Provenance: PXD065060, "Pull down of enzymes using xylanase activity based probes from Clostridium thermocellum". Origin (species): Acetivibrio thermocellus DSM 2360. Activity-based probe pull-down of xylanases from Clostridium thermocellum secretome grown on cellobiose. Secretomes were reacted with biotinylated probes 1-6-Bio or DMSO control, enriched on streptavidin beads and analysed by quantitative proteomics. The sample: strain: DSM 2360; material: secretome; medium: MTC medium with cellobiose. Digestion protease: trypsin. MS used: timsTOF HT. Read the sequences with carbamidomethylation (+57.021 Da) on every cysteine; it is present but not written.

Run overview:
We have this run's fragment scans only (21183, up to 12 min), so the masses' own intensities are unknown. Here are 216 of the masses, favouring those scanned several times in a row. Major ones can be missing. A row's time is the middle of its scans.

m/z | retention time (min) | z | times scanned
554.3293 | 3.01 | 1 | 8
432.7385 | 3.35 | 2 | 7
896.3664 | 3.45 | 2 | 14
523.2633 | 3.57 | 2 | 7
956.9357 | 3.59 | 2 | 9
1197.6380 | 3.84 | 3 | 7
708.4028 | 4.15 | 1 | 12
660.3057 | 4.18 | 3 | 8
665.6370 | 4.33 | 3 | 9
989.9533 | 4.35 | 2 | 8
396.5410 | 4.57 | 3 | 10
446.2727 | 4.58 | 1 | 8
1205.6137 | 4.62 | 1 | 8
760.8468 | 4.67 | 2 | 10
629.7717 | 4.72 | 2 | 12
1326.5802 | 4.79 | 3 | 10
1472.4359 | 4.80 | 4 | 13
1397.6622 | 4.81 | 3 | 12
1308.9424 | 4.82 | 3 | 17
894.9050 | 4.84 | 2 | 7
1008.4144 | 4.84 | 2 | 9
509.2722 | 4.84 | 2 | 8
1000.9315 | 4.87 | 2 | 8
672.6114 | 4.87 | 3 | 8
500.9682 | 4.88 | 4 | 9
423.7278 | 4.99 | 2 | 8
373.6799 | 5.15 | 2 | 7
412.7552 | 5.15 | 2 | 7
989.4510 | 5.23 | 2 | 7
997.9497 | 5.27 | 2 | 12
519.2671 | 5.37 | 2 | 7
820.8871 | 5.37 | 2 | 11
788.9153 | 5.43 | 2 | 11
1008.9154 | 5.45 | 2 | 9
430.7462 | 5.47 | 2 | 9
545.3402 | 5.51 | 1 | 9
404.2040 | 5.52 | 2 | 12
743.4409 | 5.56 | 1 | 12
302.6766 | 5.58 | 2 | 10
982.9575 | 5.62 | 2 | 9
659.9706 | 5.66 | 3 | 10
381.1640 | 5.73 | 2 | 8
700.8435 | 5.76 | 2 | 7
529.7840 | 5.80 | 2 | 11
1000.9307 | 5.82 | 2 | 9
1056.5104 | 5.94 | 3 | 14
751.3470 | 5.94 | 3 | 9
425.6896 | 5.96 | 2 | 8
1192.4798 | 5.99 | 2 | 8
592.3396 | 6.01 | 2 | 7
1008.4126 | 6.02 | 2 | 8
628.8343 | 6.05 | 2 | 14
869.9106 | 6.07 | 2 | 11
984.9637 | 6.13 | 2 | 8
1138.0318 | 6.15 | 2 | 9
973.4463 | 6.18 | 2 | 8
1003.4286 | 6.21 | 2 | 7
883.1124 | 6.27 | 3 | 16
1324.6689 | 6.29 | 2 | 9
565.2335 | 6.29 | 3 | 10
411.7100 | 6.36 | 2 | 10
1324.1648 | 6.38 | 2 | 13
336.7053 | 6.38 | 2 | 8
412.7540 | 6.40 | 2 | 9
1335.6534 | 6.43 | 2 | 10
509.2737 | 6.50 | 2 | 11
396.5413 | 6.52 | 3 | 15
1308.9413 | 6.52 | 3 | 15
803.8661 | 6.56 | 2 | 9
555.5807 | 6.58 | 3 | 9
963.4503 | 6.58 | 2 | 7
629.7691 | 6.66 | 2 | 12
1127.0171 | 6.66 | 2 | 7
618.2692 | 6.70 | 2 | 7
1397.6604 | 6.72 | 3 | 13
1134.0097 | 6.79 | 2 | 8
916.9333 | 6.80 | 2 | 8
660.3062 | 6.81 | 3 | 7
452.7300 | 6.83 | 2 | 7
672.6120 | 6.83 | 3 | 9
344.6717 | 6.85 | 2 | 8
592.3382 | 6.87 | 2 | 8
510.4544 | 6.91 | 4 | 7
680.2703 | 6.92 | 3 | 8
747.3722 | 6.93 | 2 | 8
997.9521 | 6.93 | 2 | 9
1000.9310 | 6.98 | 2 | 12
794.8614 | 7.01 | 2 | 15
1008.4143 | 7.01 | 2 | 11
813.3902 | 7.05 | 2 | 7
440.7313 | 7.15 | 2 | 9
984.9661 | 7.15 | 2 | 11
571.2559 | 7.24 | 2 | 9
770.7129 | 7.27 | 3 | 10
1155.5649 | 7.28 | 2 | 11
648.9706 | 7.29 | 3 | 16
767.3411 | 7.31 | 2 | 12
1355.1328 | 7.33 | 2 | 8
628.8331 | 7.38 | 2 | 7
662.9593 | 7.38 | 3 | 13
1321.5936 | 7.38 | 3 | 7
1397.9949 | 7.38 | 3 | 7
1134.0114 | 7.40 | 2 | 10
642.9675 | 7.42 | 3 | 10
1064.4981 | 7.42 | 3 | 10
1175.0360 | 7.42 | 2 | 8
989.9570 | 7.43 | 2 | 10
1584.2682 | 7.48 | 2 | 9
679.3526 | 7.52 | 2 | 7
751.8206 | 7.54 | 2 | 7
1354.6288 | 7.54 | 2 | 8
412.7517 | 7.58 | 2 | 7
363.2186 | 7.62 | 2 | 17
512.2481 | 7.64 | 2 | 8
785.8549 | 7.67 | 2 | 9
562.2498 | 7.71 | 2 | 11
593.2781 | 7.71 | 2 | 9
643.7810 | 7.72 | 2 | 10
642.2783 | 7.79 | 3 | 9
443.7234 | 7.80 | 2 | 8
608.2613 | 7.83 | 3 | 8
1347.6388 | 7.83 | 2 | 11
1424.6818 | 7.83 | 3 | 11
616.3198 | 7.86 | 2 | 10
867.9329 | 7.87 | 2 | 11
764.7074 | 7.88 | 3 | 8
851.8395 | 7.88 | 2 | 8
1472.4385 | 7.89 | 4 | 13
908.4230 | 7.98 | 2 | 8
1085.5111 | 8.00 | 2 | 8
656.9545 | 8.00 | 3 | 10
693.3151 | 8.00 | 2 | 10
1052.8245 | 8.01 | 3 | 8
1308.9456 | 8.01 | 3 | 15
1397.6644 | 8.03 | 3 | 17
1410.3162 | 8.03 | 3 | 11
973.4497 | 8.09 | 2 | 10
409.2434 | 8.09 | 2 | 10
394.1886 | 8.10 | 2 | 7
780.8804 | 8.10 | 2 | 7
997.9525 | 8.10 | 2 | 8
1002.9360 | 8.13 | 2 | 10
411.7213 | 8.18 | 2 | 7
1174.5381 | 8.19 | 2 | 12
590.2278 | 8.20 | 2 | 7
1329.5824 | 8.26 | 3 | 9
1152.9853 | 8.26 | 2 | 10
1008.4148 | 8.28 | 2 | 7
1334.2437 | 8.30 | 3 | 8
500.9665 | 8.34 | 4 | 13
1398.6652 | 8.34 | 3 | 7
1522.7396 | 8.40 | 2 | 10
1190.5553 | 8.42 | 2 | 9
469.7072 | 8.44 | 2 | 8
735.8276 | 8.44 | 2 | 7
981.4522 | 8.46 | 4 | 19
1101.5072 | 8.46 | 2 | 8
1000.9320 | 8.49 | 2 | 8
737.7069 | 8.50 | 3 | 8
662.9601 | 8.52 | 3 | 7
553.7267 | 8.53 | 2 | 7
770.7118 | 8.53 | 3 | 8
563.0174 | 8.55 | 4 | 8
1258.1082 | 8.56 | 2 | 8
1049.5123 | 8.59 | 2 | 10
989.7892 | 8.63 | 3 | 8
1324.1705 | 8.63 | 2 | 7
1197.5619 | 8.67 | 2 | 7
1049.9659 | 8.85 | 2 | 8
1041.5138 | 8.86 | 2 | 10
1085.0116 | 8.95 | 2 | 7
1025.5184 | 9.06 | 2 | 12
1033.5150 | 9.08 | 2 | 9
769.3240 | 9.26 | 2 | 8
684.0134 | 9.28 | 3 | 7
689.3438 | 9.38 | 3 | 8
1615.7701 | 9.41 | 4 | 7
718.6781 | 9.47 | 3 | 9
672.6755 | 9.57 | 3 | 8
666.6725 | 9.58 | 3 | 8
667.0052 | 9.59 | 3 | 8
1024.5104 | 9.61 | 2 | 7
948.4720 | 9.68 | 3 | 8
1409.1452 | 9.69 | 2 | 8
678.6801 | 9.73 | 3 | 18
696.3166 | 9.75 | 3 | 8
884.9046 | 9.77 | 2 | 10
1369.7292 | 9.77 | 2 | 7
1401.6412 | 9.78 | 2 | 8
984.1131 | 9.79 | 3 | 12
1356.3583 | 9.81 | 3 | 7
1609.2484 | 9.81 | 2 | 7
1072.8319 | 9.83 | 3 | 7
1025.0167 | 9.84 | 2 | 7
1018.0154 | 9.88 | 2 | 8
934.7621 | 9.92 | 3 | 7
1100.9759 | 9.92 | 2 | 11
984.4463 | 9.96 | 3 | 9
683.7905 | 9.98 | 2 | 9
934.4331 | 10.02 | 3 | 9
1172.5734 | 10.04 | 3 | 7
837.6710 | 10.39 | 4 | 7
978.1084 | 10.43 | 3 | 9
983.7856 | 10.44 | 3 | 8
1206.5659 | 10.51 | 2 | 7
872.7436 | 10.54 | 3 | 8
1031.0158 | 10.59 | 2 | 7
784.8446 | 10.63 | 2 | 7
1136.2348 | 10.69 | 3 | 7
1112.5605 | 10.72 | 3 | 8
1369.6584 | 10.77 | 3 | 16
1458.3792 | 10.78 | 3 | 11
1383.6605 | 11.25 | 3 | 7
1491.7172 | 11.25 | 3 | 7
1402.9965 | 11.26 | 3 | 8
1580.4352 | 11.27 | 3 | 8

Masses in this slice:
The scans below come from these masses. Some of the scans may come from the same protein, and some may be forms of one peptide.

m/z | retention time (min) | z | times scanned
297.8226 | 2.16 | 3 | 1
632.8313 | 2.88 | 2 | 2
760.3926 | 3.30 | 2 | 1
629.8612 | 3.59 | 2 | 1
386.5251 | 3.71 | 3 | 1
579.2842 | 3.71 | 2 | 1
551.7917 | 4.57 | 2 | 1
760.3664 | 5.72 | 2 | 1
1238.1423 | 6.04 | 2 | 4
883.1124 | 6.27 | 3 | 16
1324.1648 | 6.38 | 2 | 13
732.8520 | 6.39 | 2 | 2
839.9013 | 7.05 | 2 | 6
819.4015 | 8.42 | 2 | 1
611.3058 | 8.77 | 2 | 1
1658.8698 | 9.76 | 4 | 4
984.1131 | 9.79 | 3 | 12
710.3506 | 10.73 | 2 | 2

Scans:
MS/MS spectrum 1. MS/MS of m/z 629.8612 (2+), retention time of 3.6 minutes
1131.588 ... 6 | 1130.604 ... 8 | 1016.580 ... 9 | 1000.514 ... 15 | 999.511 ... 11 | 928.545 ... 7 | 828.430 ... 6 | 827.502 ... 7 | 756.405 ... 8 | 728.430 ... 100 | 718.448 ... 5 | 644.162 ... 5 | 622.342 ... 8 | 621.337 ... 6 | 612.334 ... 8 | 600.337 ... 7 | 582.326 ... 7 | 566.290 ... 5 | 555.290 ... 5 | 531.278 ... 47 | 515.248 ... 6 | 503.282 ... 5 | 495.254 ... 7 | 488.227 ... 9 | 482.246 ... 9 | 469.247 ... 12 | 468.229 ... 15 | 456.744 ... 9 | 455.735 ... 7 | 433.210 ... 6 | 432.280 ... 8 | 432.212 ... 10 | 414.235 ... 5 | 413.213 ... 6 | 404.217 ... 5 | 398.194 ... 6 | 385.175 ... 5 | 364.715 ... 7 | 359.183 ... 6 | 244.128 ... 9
Proposed peptide: KDSTVPAGATAIK
Chance of being right: 90%
Also possible: none close
Marked peaks: [(244.13, "b2"), (364.72, "y8++"), (432.21, "b4"), (432.28, "y4"), (455.74, "b10-H2O++"), (503.28, "a5"), (531.28, "b5"), (621.34, "precursor-NH3++"), (728.43, "y8"), (827.50, "y9"), (928.55, "y10"), (999.51, "b11"), (1130.60, "y12")]

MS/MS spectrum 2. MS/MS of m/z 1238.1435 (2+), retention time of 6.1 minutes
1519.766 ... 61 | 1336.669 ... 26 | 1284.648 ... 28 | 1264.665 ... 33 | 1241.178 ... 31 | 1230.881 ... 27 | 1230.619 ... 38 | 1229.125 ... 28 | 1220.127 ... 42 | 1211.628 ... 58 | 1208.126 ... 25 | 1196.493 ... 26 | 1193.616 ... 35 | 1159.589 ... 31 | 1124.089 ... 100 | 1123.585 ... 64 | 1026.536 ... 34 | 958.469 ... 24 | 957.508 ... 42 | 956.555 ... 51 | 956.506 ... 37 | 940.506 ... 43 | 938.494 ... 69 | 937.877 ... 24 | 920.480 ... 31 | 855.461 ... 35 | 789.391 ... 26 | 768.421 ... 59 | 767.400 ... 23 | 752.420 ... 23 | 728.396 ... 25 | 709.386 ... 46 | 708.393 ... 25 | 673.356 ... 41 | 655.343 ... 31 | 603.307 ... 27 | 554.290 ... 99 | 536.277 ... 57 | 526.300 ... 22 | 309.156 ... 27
Proposed peptide: ASAPQVTLSTPSAAPAPSPAPAQETK
Chance of being right: 90%
Also possible: none close
Marked peaks: [(309.16, "b4-H2O"), (526.30, "a6"), (536.28, "b6-H2O"), (554.29, "b6"), (655.34, "b7"), (673.36, "y6"), (768.42, "b8"), (855.46, "b9"), (938.49, "b10-H2O"), (956.51, "b10"), (957.51, "b10 isotope"), (1123.59, "y23++"), (1124.09, "y23++ isotope"), (1193.62, "y12"), (1211.63, "b13"), (1229.13, "precursor-H2O++"), (1264.67, "y13"), (1519.77, "y16")]

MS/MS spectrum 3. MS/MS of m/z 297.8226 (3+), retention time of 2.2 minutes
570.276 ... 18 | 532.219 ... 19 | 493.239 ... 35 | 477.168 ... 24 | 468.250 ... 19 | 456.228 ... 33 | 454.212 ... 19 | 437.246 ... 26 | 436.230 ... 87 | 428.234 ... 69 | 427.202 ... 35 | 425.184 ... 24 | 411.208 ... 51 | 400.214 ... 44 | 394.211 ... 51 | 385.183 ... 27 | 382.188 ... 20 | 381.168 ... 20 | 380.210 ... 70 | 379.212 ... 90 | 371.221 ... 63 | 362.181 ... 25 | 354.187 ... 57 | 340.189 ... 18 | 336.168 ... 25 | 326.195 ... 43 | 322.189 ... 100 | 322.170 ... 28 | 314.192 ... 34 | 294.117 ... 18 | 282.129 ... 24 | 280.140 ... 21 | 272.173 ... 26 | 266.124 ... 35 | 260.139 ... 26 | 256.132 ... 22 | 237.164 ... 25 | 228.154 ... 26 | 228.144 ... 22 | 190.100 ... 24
Proposed peptide: GR(me)GGGGGGFR
Chance of being right: 25%
Also possible: none close
Marked peaks: [(228.14, "b2"), (322.19, "y2"), (362.18, "y3-NH3"), (379.21, "y3"), (382.19, "b5-NH3"), (428.23, "a6"), (436.23, "y4"), (456.23, "b6"), (570.28, "b8")]

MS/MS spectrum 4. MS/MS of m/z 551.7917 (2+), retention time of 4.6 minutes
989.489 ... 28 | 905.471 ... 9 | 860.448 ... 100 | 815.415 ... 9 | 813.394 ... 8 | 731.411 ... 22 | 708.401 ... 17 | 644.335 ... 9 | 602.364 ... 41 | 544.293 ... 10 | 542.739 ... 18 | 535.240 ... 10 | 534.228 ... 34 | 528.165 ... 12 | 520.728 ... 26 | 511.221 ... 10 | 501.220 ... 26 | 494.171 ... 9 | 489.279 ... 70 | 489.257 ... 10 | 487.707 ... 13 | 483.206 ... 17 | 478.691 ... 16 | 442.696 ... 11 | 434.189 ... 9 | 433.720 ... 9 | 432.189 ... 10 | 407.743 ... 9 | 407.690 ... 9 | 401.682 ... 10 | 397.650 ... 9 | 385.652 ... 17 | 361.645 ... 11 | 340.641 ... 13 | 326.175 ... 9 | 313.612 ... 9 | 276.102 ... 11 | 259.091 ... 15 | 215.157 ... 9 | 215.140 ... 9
Proposed peptide: IEEEIGAVSR
Chance of being right: 99%
Also possible: none close
Marked peaks: [(215.14, "a2"), (259.09, "int(EE)"), (483.21, "b4-H2O"), (489.28, "y5"), (501.22, "b4"), (602.36, "y6"), (731.41, "y7"), (860.45, "y8"), (989.49, "y9")]

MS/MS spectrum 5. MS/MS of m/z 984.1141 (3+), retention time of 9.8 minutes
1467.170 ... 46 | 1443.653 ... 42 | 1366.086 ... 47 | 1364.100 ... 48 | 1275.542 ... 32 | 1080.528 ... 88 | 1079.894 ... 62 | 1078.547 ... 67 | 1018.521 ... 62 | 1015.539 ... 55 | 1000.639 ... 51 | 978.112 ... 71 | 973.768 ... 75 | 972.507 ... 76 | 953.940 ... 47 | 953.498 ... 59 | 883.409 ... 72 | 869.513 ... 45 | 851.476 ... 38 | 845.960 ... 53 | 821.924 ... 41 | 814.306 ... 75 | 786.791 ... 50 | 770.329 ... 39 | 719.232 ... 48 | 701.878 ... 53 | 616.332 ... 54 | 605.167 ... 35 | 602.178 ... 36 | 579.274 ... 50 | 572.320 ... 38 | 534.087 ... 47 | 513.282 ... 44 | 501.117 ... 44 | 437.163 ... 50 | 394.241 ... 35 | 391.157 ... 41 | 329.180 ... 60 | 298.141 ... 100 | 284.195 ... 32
Proposed peptide: unidentified

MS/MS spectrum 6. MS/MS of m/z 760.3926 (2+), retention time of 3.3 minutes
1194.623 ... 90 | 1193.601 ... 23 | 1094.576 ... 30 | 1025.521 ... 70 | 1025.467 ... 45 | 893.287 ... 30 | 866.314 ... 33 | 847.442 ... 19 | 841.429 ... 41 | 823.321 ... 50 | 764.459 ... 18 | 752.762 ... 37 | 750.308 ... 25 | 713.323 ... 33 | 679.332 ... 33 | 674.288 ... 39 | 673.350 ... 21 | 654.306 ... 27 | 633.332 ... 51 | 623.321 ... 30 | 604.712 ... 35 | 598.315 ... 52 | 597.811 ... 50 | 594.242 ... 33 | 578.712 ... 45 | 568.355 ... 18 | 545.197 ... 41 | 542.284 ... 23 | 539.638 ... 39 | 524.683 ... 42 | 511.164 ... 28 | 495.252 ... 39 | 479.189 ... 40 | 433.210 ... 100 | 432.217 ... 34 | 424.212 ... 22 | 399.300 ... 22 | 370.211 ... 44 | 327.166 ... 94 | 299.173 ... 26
Proposed peptide: PSAAPAPSPAPAQETK
Chance of being right: 75%
Also possible: none close
Marked peaks: [(327.17, "b4"), (424.21, "b5"), (495.25, "b6"), (673.35, "y6"), (679.33, "b8"), (841.43, "y8"), (847.44, "b10"), (1025.52, "y10"), (1193.60, "y12")]

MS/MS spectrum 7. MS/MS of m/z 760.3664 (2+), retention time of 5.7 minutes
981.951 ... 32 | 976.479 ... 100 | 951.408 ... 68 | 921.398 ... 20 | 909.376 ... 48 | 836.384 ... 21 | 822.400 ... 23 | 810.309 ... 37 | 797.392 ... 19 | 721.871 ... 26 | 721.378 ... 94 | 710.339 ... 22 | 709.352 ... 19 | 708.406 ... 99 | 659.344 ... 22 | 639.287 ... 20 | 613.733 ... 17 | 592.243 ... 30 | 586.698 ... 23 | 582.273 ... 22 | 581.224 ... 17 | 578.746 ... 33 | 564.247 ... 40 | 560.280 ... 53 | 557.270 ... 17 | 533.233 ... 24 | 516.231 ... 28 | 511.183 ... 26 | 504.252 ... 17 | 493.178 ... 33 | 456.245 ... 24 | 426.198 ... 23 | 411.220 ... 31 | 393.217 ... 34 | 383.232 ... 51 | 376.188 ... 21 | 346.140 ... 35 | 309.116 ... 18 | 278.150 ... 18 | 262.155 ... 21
Proposed peptide: ELVNIDGDSESVSR
Chance of being right: 90%
Also possible: none close
Marked peaks: [(262.16, "y2"), (456.25, "b4"), (836.38, "y8"), (951.41, "y9")]

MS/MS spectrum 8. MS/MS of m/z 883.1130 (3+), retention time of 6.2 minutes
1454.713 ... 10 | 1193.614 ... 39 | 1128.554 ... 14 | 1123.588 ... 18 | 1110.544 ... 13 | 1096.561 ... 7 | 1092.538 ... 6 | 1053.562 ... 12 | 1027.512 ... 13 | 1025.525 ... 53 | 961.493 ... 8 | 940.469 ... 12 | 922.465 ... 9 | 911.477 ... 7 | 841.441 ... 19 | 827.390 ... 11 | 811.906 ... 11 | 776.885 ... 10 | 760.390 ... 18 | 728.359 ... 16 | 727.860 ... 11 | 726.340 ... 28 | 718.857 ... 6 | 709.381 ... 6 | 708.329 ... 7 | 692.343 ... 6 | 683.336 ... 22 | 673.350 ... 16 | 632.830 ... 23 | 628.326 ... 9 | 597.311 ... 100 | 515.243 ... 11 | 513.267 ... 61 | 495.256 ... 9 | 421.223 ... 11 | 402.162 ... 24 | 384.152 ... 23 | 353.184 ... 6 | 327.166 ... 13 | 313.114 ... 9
Relative to scan 2, this peptide measures about 172.04 Da heavier. Recurring here: scan 2's y6, y12 and y23++. Shifted by that mass: that scan's b6 to 726.34 (b8 here), b7 to 827.39 (b9 here), b8 to 940.47 (b10 here), b9 to 1027.51 (b11 here), b10 to 1128.55 (b12 here).
Proposed peptide: DGASAPQVTLSTPSAAPAPSPAPAQETK
Chance of being right: 90%
Also possible: none close
Marked peaks: [(313.11, "b4-H2O"), (327.17, "int(ASAP)"), (353.18, "int(PAPS)"), (384.15, "b5-H2O"), (402.16, "b5"), (421.22, "y8++"), (495.26, "int(PSAAPA)"), (513.27, "y10++"), (597.31, "y12++"), (632.83, "y13++"), (673.35, "y6"), (708.33, "b8-H2O"), (726.34, "b8"), (760.39, "y16++"), (827.39, "b9"), (841.44, "y8"), (922.47, "b10-H2O"), (940.47, "b10"), (961.49, "y20++"), (1025.53, "y10"), (1027.51, "b11"), (1096.56, "y11"), (1110.54, "b12-H2O"), (1123.59, "y23++"), (1128.55, "b12"), (1193.61, "y12"), (1454.71, "b16")]

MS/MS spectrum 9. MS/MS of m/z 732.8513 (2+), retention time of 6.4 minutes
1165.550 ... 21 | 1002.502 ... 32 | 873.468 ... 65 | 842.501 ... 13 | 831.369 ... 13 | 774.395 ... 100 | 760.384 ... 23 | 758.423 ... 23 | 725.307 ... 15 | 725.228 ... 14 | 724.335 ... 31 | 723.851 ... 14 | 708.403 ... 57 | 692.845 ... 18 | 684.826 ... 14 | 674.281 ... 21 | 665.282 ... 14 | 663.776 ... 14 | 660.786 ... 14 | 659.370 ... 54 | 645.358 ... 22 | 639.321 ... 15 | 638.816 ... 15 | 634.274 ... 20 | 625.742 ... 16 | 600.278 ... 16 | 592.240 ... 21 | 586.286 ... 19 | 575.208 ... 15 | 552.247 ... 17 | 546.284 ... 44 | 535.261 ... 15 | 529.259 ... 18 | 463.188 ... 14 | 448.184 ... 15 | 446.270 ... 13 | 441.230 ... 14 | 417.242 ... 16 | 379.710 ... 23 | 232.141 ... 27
Proposed peptide: GNQYEVEVEEIR
Chance of being right: 99%
Also possible: none close
Marked peaks: [(417.24, "y3"), (463.19, "b4"), (529.26, "y4-NH3"), (546.28, "y4"), (575.21, "b5-NH3"), (592.24, "b5"), (638.82, "y10-NH3++"), (639.32, "y10-NH3++ isotope"), (645.36, "y5"), (674.28, "b6-NH3"), (723.85, "precursor-H2O++"), (724.34, "precursor-NH3++"), (774.40, "y6"), (873.47, "y7"), (1002.50, "y8"), (1165.55, "y9")]

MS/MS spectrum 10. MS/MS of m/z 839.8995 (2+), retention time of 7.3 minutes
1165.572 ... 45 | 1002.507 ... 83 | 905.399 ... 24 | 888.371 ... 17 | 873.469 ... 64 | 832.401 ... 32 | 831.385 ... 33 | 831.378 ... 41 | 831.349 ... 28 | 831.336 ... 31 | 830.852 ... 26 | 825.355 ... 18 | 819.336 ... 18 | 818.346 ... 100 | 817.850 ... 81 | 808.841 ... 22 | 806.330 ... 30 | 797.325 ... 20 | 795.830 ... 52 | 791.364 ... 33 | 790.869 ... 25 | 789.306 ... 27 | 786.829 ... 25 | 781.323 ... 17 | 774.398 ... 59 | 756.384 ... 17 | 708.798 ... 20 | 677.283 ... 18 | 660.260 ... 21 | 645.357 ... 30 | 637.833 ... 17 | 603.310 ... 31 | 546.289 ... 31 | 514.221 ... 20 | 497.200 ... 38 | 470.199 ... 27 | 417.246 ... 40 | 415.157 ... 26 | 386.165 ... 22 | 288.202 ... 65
Against scan 9, the neutral mass is about 214.10 Da heavier. Recurring here: scan 9's y3, y4, y5, y6, y7, y8 and y9. Moved by the same mass: that scan's b4 to 677.28 (b6 here), b5 to 806.33 (b7 here).
Proposed peptide: VN(deam)GNQYEVEVEEIR
Chance of being right: 95%
Also possible: none close
Marked peaks: [(288.20, "y2"), (386.17, "b4"), (415.16, "int(N(deam)GNQ)"), (417.25, "y3"), (497.20, "b5-NH3"), (514.22, "b5"), (546.29, "y4"), (645.36, "y5"), (660.26, "b6-NH3"), (677.28, "b6"), (756.38, "y6-H2O"), (774.40, "y6"), (789.31, "b7-NH3"), (806.33, "b7"), (831.39, "precursor-NH3++"), (873.47, "y7"), (888.37, "b8-NH3"), (905.40, "b8"), (1002.51, "y8"), (1165.57, "y9")]

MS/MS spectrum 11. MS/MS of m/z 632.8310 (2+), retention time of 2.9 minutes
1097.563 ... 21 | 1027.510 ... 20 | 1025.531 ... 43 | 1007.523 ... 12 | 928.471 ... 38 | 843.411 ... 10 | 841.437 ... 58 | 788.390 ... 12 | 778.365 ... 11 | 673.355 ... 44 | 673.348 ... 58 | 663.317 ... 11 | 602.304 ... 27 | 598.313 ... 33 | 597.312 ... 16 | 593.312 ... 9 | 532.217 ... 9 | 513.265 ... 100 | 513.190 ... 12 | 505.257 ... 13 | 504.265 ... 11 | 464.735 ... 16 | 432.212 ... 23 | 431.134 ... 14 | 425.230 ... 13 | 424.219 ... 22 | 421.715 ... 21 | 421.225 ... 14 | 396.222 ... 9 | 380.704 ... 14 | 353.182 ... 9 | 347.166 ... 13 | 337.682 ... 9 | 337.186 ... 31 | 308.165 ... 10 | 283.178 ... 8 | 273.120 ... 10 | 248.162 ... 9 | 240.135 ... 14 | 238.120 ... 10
Against scan 8, this peptide measures about 1382.67 Da lighter. Shared peaks include that scan's y6, y8, y8++, y10, y10++ and y12++.
Proposed peptide: APAPSPAPAQETK
Chance of being right: 99%
Also possible: none close
Marked peaks: [(240.14, "b3"), (248.16, "y2"), (337.19, "b4"), (353.18, "int(PAPS)"), (396.22, "a5"), (421.23, "y8++"), (424.22, "b5"), (464.74, "y9++"), (504.27, "y10-H2O++"), (505.26, "y4"), (513.27, "y10++"), (597.31, "y12++"), (673.36, "y6"), (841.44, "y8"), (928.47, "y9"), (1007.52, "y10-H2O"), (1025.53, "y10")]

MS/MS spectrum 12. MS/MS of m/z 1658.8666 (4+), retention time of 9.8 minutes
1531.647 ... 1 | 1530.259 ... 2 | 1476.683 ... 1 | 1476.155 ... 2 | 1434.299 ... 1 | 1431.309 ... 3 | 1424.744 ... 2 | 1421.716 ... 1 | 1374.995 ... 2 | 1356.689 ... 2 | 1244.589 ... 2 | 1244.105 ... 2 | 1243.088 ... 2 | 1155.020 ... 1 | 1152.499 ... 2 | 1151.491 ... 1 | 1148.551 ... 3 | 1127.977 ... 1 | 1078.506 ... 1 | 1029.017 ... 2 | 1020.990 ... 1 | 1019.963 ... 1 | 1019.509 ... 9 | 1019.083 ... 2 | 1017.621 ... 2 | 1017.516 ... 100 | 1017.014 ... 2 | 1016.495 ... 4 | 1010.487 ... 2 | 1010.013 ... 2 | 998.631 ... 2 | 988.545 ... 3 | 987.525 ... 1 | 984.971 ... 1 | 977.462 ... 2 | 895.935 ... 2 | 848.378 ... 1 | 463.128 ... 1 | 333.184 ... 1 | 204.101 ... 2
Proposed peptide: no reliable match

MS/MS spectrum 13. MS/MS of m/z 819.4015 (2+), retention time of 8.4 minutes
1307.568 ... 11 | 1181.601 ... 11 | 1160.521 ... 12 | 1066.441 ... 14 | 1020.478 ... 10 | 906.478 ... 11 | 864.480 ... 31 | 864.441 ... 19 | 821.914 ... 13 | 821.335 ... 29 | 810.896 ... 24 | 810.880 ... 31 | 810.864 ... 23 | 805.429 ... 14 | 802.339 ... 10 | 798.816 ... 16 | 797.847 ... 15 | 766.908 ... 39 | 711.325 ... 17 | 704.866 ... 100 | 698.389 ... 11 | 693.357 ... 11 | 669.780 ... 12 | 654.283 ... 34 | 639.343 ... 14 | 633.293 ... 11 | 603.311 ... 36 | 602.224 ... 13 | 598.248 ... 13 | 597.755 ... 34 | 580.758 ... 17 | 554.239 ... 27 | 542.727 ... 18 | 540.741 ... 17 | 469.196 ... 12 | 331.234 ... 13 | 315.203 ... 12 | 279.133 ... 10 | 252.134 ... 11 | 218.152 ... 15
Proposed peptide: NDMRQEYEQLIAK
Chance of being right: 99%
Also possible: none close
Marked peaks: [(218.15, "y2"), (331.23, "y3"), (469.20, "b7++"), (597.76, "b9++"), (639.34, "y10++"), (654.28, "b10++"), (704.87, "y11++"), (810.88, "precursor-NH3++"), (864.48, "y7"), (1066.44, "b8"), (1307.57, "b10")]

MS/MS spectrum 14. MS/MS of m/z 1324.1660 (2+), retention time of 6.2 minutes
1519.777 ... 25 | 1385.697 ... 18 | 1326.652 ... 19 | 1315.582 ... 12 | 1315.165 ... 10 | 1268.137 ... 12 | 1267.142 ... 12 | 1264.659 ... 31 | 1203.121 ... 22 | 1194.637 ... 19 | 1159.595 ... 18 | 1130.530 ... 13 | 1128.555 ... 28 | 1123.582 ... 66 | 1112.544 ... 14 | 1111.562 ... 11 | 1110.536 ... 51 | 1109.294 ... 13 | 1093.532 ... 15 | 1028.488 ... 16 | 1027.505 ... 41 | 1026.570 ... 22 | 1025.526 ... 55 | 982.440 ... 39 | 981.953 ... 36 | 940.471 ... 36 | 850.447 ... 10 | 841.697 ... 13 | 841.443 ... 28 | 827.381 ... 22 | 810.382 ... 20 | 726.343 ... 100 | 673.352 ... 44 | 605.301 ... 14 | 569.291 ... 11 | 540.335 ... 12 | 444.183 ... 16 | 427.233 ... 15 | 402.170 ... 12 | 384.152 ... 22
Same neutral mass as scan 8, at another charge and at about the same time. The peaks in common include that scan's b8, b10, b11, b12, y6, y8, y10 and y23++.
Proposed peptide: DGASAPQVTLSTPSAAPAPSPAPAQETK
Chance of being right: 90%
Also possible: none close
Marked peaks: [(384.15, "b5-H2O"), (673.35, "y6"), (726.34, "b8"), (841.44, "y8"), (940.47, "b10"), (1025.53, "y10"), (1027.51, "b11"), (1110.54, "b12-H2O"), (1123.58, "y23++"), (1128.56, "b12"), (1264.66, "y13"), (1315.17, "precursor-H2O++"), (1519.78, "y16")]

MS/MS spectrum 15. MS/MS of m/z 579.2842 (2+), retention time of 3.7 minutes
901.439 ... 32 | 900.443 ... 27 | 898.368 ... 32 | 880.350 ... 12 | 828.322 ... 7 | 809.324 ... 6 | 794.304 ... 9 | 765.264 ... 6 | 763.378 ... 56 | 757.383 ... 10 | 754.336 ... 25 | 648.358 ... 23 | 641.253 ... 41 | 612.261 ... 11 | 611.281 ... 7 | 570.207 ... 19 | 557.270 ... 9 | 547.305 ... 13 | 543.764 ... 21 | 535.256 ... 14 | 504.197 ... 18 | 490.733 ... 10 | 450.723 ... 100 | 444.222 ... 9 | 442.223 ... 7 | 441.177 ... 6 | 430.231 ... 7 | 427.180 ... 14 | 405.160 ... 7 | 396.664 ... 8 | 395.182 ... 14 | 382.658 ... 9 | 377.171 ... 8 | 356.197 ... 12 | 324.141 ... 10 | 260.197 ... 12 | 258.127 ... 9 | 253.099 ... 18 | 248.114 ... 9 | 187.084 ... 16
Proposed peptide: AWHDTSEAIK
Chance of being right: 99%
Also possible: none close
Marked peaks: [(258.13, "b2"), (260.20, "y2"), (377.17, "b3-H2O"), (395.18, "b3"), (405.16, "b7-H2O++"), (450.72, "y8++"), (535.26, "y9-NH3++"), (543.76, "y9++"), (547.31, "y5"), (648.36, "y6"), (763.38, "y7"), (809.32, "b7-H2O"), (880.35, "b8-H2O"), (898.37, "b8"), (900.44, "y8")]

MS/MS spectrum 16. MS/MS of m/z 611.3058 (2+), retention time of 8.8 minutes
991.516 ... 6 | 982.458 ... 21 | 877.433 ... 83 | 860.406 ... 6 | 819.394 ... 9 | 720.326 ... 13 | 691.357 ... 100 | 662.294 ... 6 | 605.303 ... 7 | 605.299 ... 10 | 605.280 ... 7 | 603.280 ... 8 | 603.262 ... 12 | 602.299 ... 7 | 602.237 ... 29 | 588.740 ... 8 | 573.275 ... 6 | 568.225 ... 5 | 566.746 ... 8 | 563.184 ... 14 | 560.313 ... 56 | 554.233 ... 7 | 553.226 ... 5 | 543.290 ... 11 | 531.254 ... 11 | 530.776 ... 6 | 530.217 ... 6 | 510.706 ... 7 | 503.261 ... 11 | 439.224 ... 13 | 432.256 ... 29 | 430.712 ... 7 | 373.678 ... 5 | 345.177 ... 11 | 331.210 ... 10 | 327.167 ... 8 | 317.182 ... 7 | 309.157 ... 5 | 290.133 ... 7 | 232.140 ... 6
Proposed peptide: GSSIVTEWNTK
Chance of being right: 60%
Also possible: none close
Marked peaks: [(317.18, "a4"), (327.17, "b4-H2O"), (345.18, "b4"), (430.71, "y7-NH3++"), (439.22, "y7++"), (530.78, "y9-NH3++"), (531.25, "y4-NH3"), (602.30, "precursor-H2O++"), (860.41, "b8"), (877.43, "y7")]
Likely interfering peptide: LQYVDGSGTQR [z=2] - y6 605.30, y7 720.33, y8 819.39, y9 982.46

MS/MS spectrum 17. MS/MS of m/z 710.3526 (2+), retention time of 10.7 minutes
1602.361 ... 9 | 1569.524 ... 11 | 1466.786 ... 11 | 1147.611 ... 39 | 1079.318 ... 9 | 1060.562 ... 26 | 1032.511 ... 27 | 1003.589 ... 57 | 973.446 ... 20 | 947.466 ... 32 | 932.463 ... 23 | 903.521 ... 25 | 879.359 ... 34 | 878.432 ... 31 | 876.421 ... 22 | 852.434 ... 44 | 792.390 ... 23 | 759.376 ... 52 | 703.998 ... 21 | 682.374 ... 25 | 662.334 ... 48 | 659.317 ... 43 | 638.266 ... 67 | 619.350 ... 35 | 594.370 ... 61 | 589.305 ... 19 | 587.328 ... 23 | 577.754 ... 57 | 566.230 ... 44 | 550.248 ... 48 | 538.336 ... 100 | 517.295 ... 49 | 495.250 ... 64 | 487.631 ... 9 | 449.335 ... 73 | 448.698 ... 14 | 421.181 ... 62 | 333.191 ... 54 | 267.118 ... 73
Proposed peptide: DMIIADVLQMDR
Chance of being right: 99%
Also possible: none close
Marked peaks: [(421.18, "y3"), (587.33, "y10++"), (659.32, "b6"), (662.33, "y5"), (876.42, "y7"), (947.47, "y8"), (1060.56, "y9")]

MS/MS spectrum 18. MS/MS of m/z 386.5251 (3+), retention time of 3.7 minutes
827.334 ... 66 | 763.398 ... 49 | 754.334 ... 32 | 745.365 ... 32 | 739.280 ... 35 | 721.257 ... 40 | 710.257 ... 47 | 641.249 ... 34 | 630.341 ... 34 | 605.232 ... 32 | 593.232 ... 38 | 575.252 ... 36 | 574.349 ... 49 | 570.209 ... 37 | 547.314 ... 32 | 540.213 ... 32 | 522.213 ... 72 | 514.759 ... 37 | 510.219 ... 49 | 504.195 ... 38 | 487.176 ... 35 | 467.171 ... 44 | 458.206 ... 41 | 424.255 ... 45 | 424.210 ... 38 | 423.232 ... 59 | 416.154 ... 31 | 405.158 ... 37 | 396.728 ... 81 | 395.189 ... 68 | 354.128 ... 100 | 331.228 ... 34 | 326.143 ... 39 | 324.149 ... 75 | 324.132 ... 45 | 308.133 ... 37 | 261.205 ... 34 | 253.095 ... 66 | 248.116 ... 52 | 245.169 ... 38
Proposed peptide: AWHDTSEAIK
Chance of being right: 85%
Also possible: none close
Marked peaks: [(331.23, "y3"), (395.19, "b3"), (405.16, "b7-H2O++"), (510.22, "b4"), (547.31, "y5"), (630.34, "y6-H2O"), (745.37, "y7-H2O"), (763.40, "y7"), (827.33, "b7")]

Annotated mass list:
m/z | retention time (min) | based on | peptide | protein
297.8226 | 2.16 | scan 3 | GR(me)GGGGGGFR (only a guess) | KRT2 of Homo sapiens (or a close relative), a contaminant, if the peptide is right
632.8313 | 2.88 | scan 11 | APAPSPAPAQETK | Biotin/lipoyl attachment domain-containing protein (A3DDA6)
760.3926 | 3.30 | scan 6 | PSAAPAPSPAPAQETK (uncertain) | Biotin/lipoyl attachment domain-containing protein (A3DDA6), if the peptide is right
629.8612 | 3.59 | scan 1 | KDSTVPAGATAIK | Biotin/lipoyl attachment domain-containing protein (A3DDA6)
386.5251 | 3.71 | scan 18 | AWHDTSEAIK | Alkyl hydroperoxide reductase C (A3DGV4)
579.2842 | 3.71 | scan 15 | AWHDTSEAIK | Alkyl hydroperoxide reductase C (A3DGV4)
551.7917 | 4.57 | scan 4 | IEEEIGAVSR | eno
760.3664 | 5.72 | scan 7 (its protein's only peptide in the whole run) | ELVNIDGDSESVSR | V-type ATPase 116 kDa subunit (A3DHN5) (rests on one peptide)
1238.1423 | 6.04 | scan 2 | ASAPQVTLSTPSAAPAPSPAPAQETK | Biotin/lipoyl attachment domain-containing protein (A3DDA6)
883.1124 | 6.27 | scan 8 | DGASAPQVTLSTPSAAPAPSPAPAQETK | Biotin/lipoyl attachment domain-containing protein (A3DDA6)
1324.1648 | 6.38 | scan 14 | DGASAPQVTLSTPSAAPAPSPAPAQETK | Biotin/lipoyl attachment domain-containing protein (A3DDA6)
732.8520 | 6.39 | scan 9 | GNQYEVEVEEIR | Biotin/lipoyl attachment domain-containing protein (A3DDA6)
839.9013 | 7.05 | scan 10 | VN(deam)GNQYEVEVEEIR | Biotin/lipoyl attachment domain-containing protein (A3DDA6)
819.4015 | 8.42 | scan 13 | NDMRQEYEQLIAK | KRT9 of Homo sapiens (or a close relative), a contaminant
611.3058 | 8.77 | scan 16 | GSSIVTEWNTK (uncertain) | Dockerin type 1 (A3DH18), if the peptide is right
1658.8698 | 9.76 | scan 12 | not assigned | -
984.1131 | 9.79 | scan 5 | not assigned | -
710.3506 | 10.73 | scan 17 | DMIIADVLQMDR | DUF1858 domain-containing protein (A3DK08)

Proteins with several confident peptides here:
- Scans 1, 2, 8, 9, 10, 11 and 14: 6 peptides of Biotin/lipoyl attachment domain-containing protein (Cthe_0700, A3DDA6). These scans cover residues 8-49 and 55-67 of its 132 residues. Scan 6 may belong here too.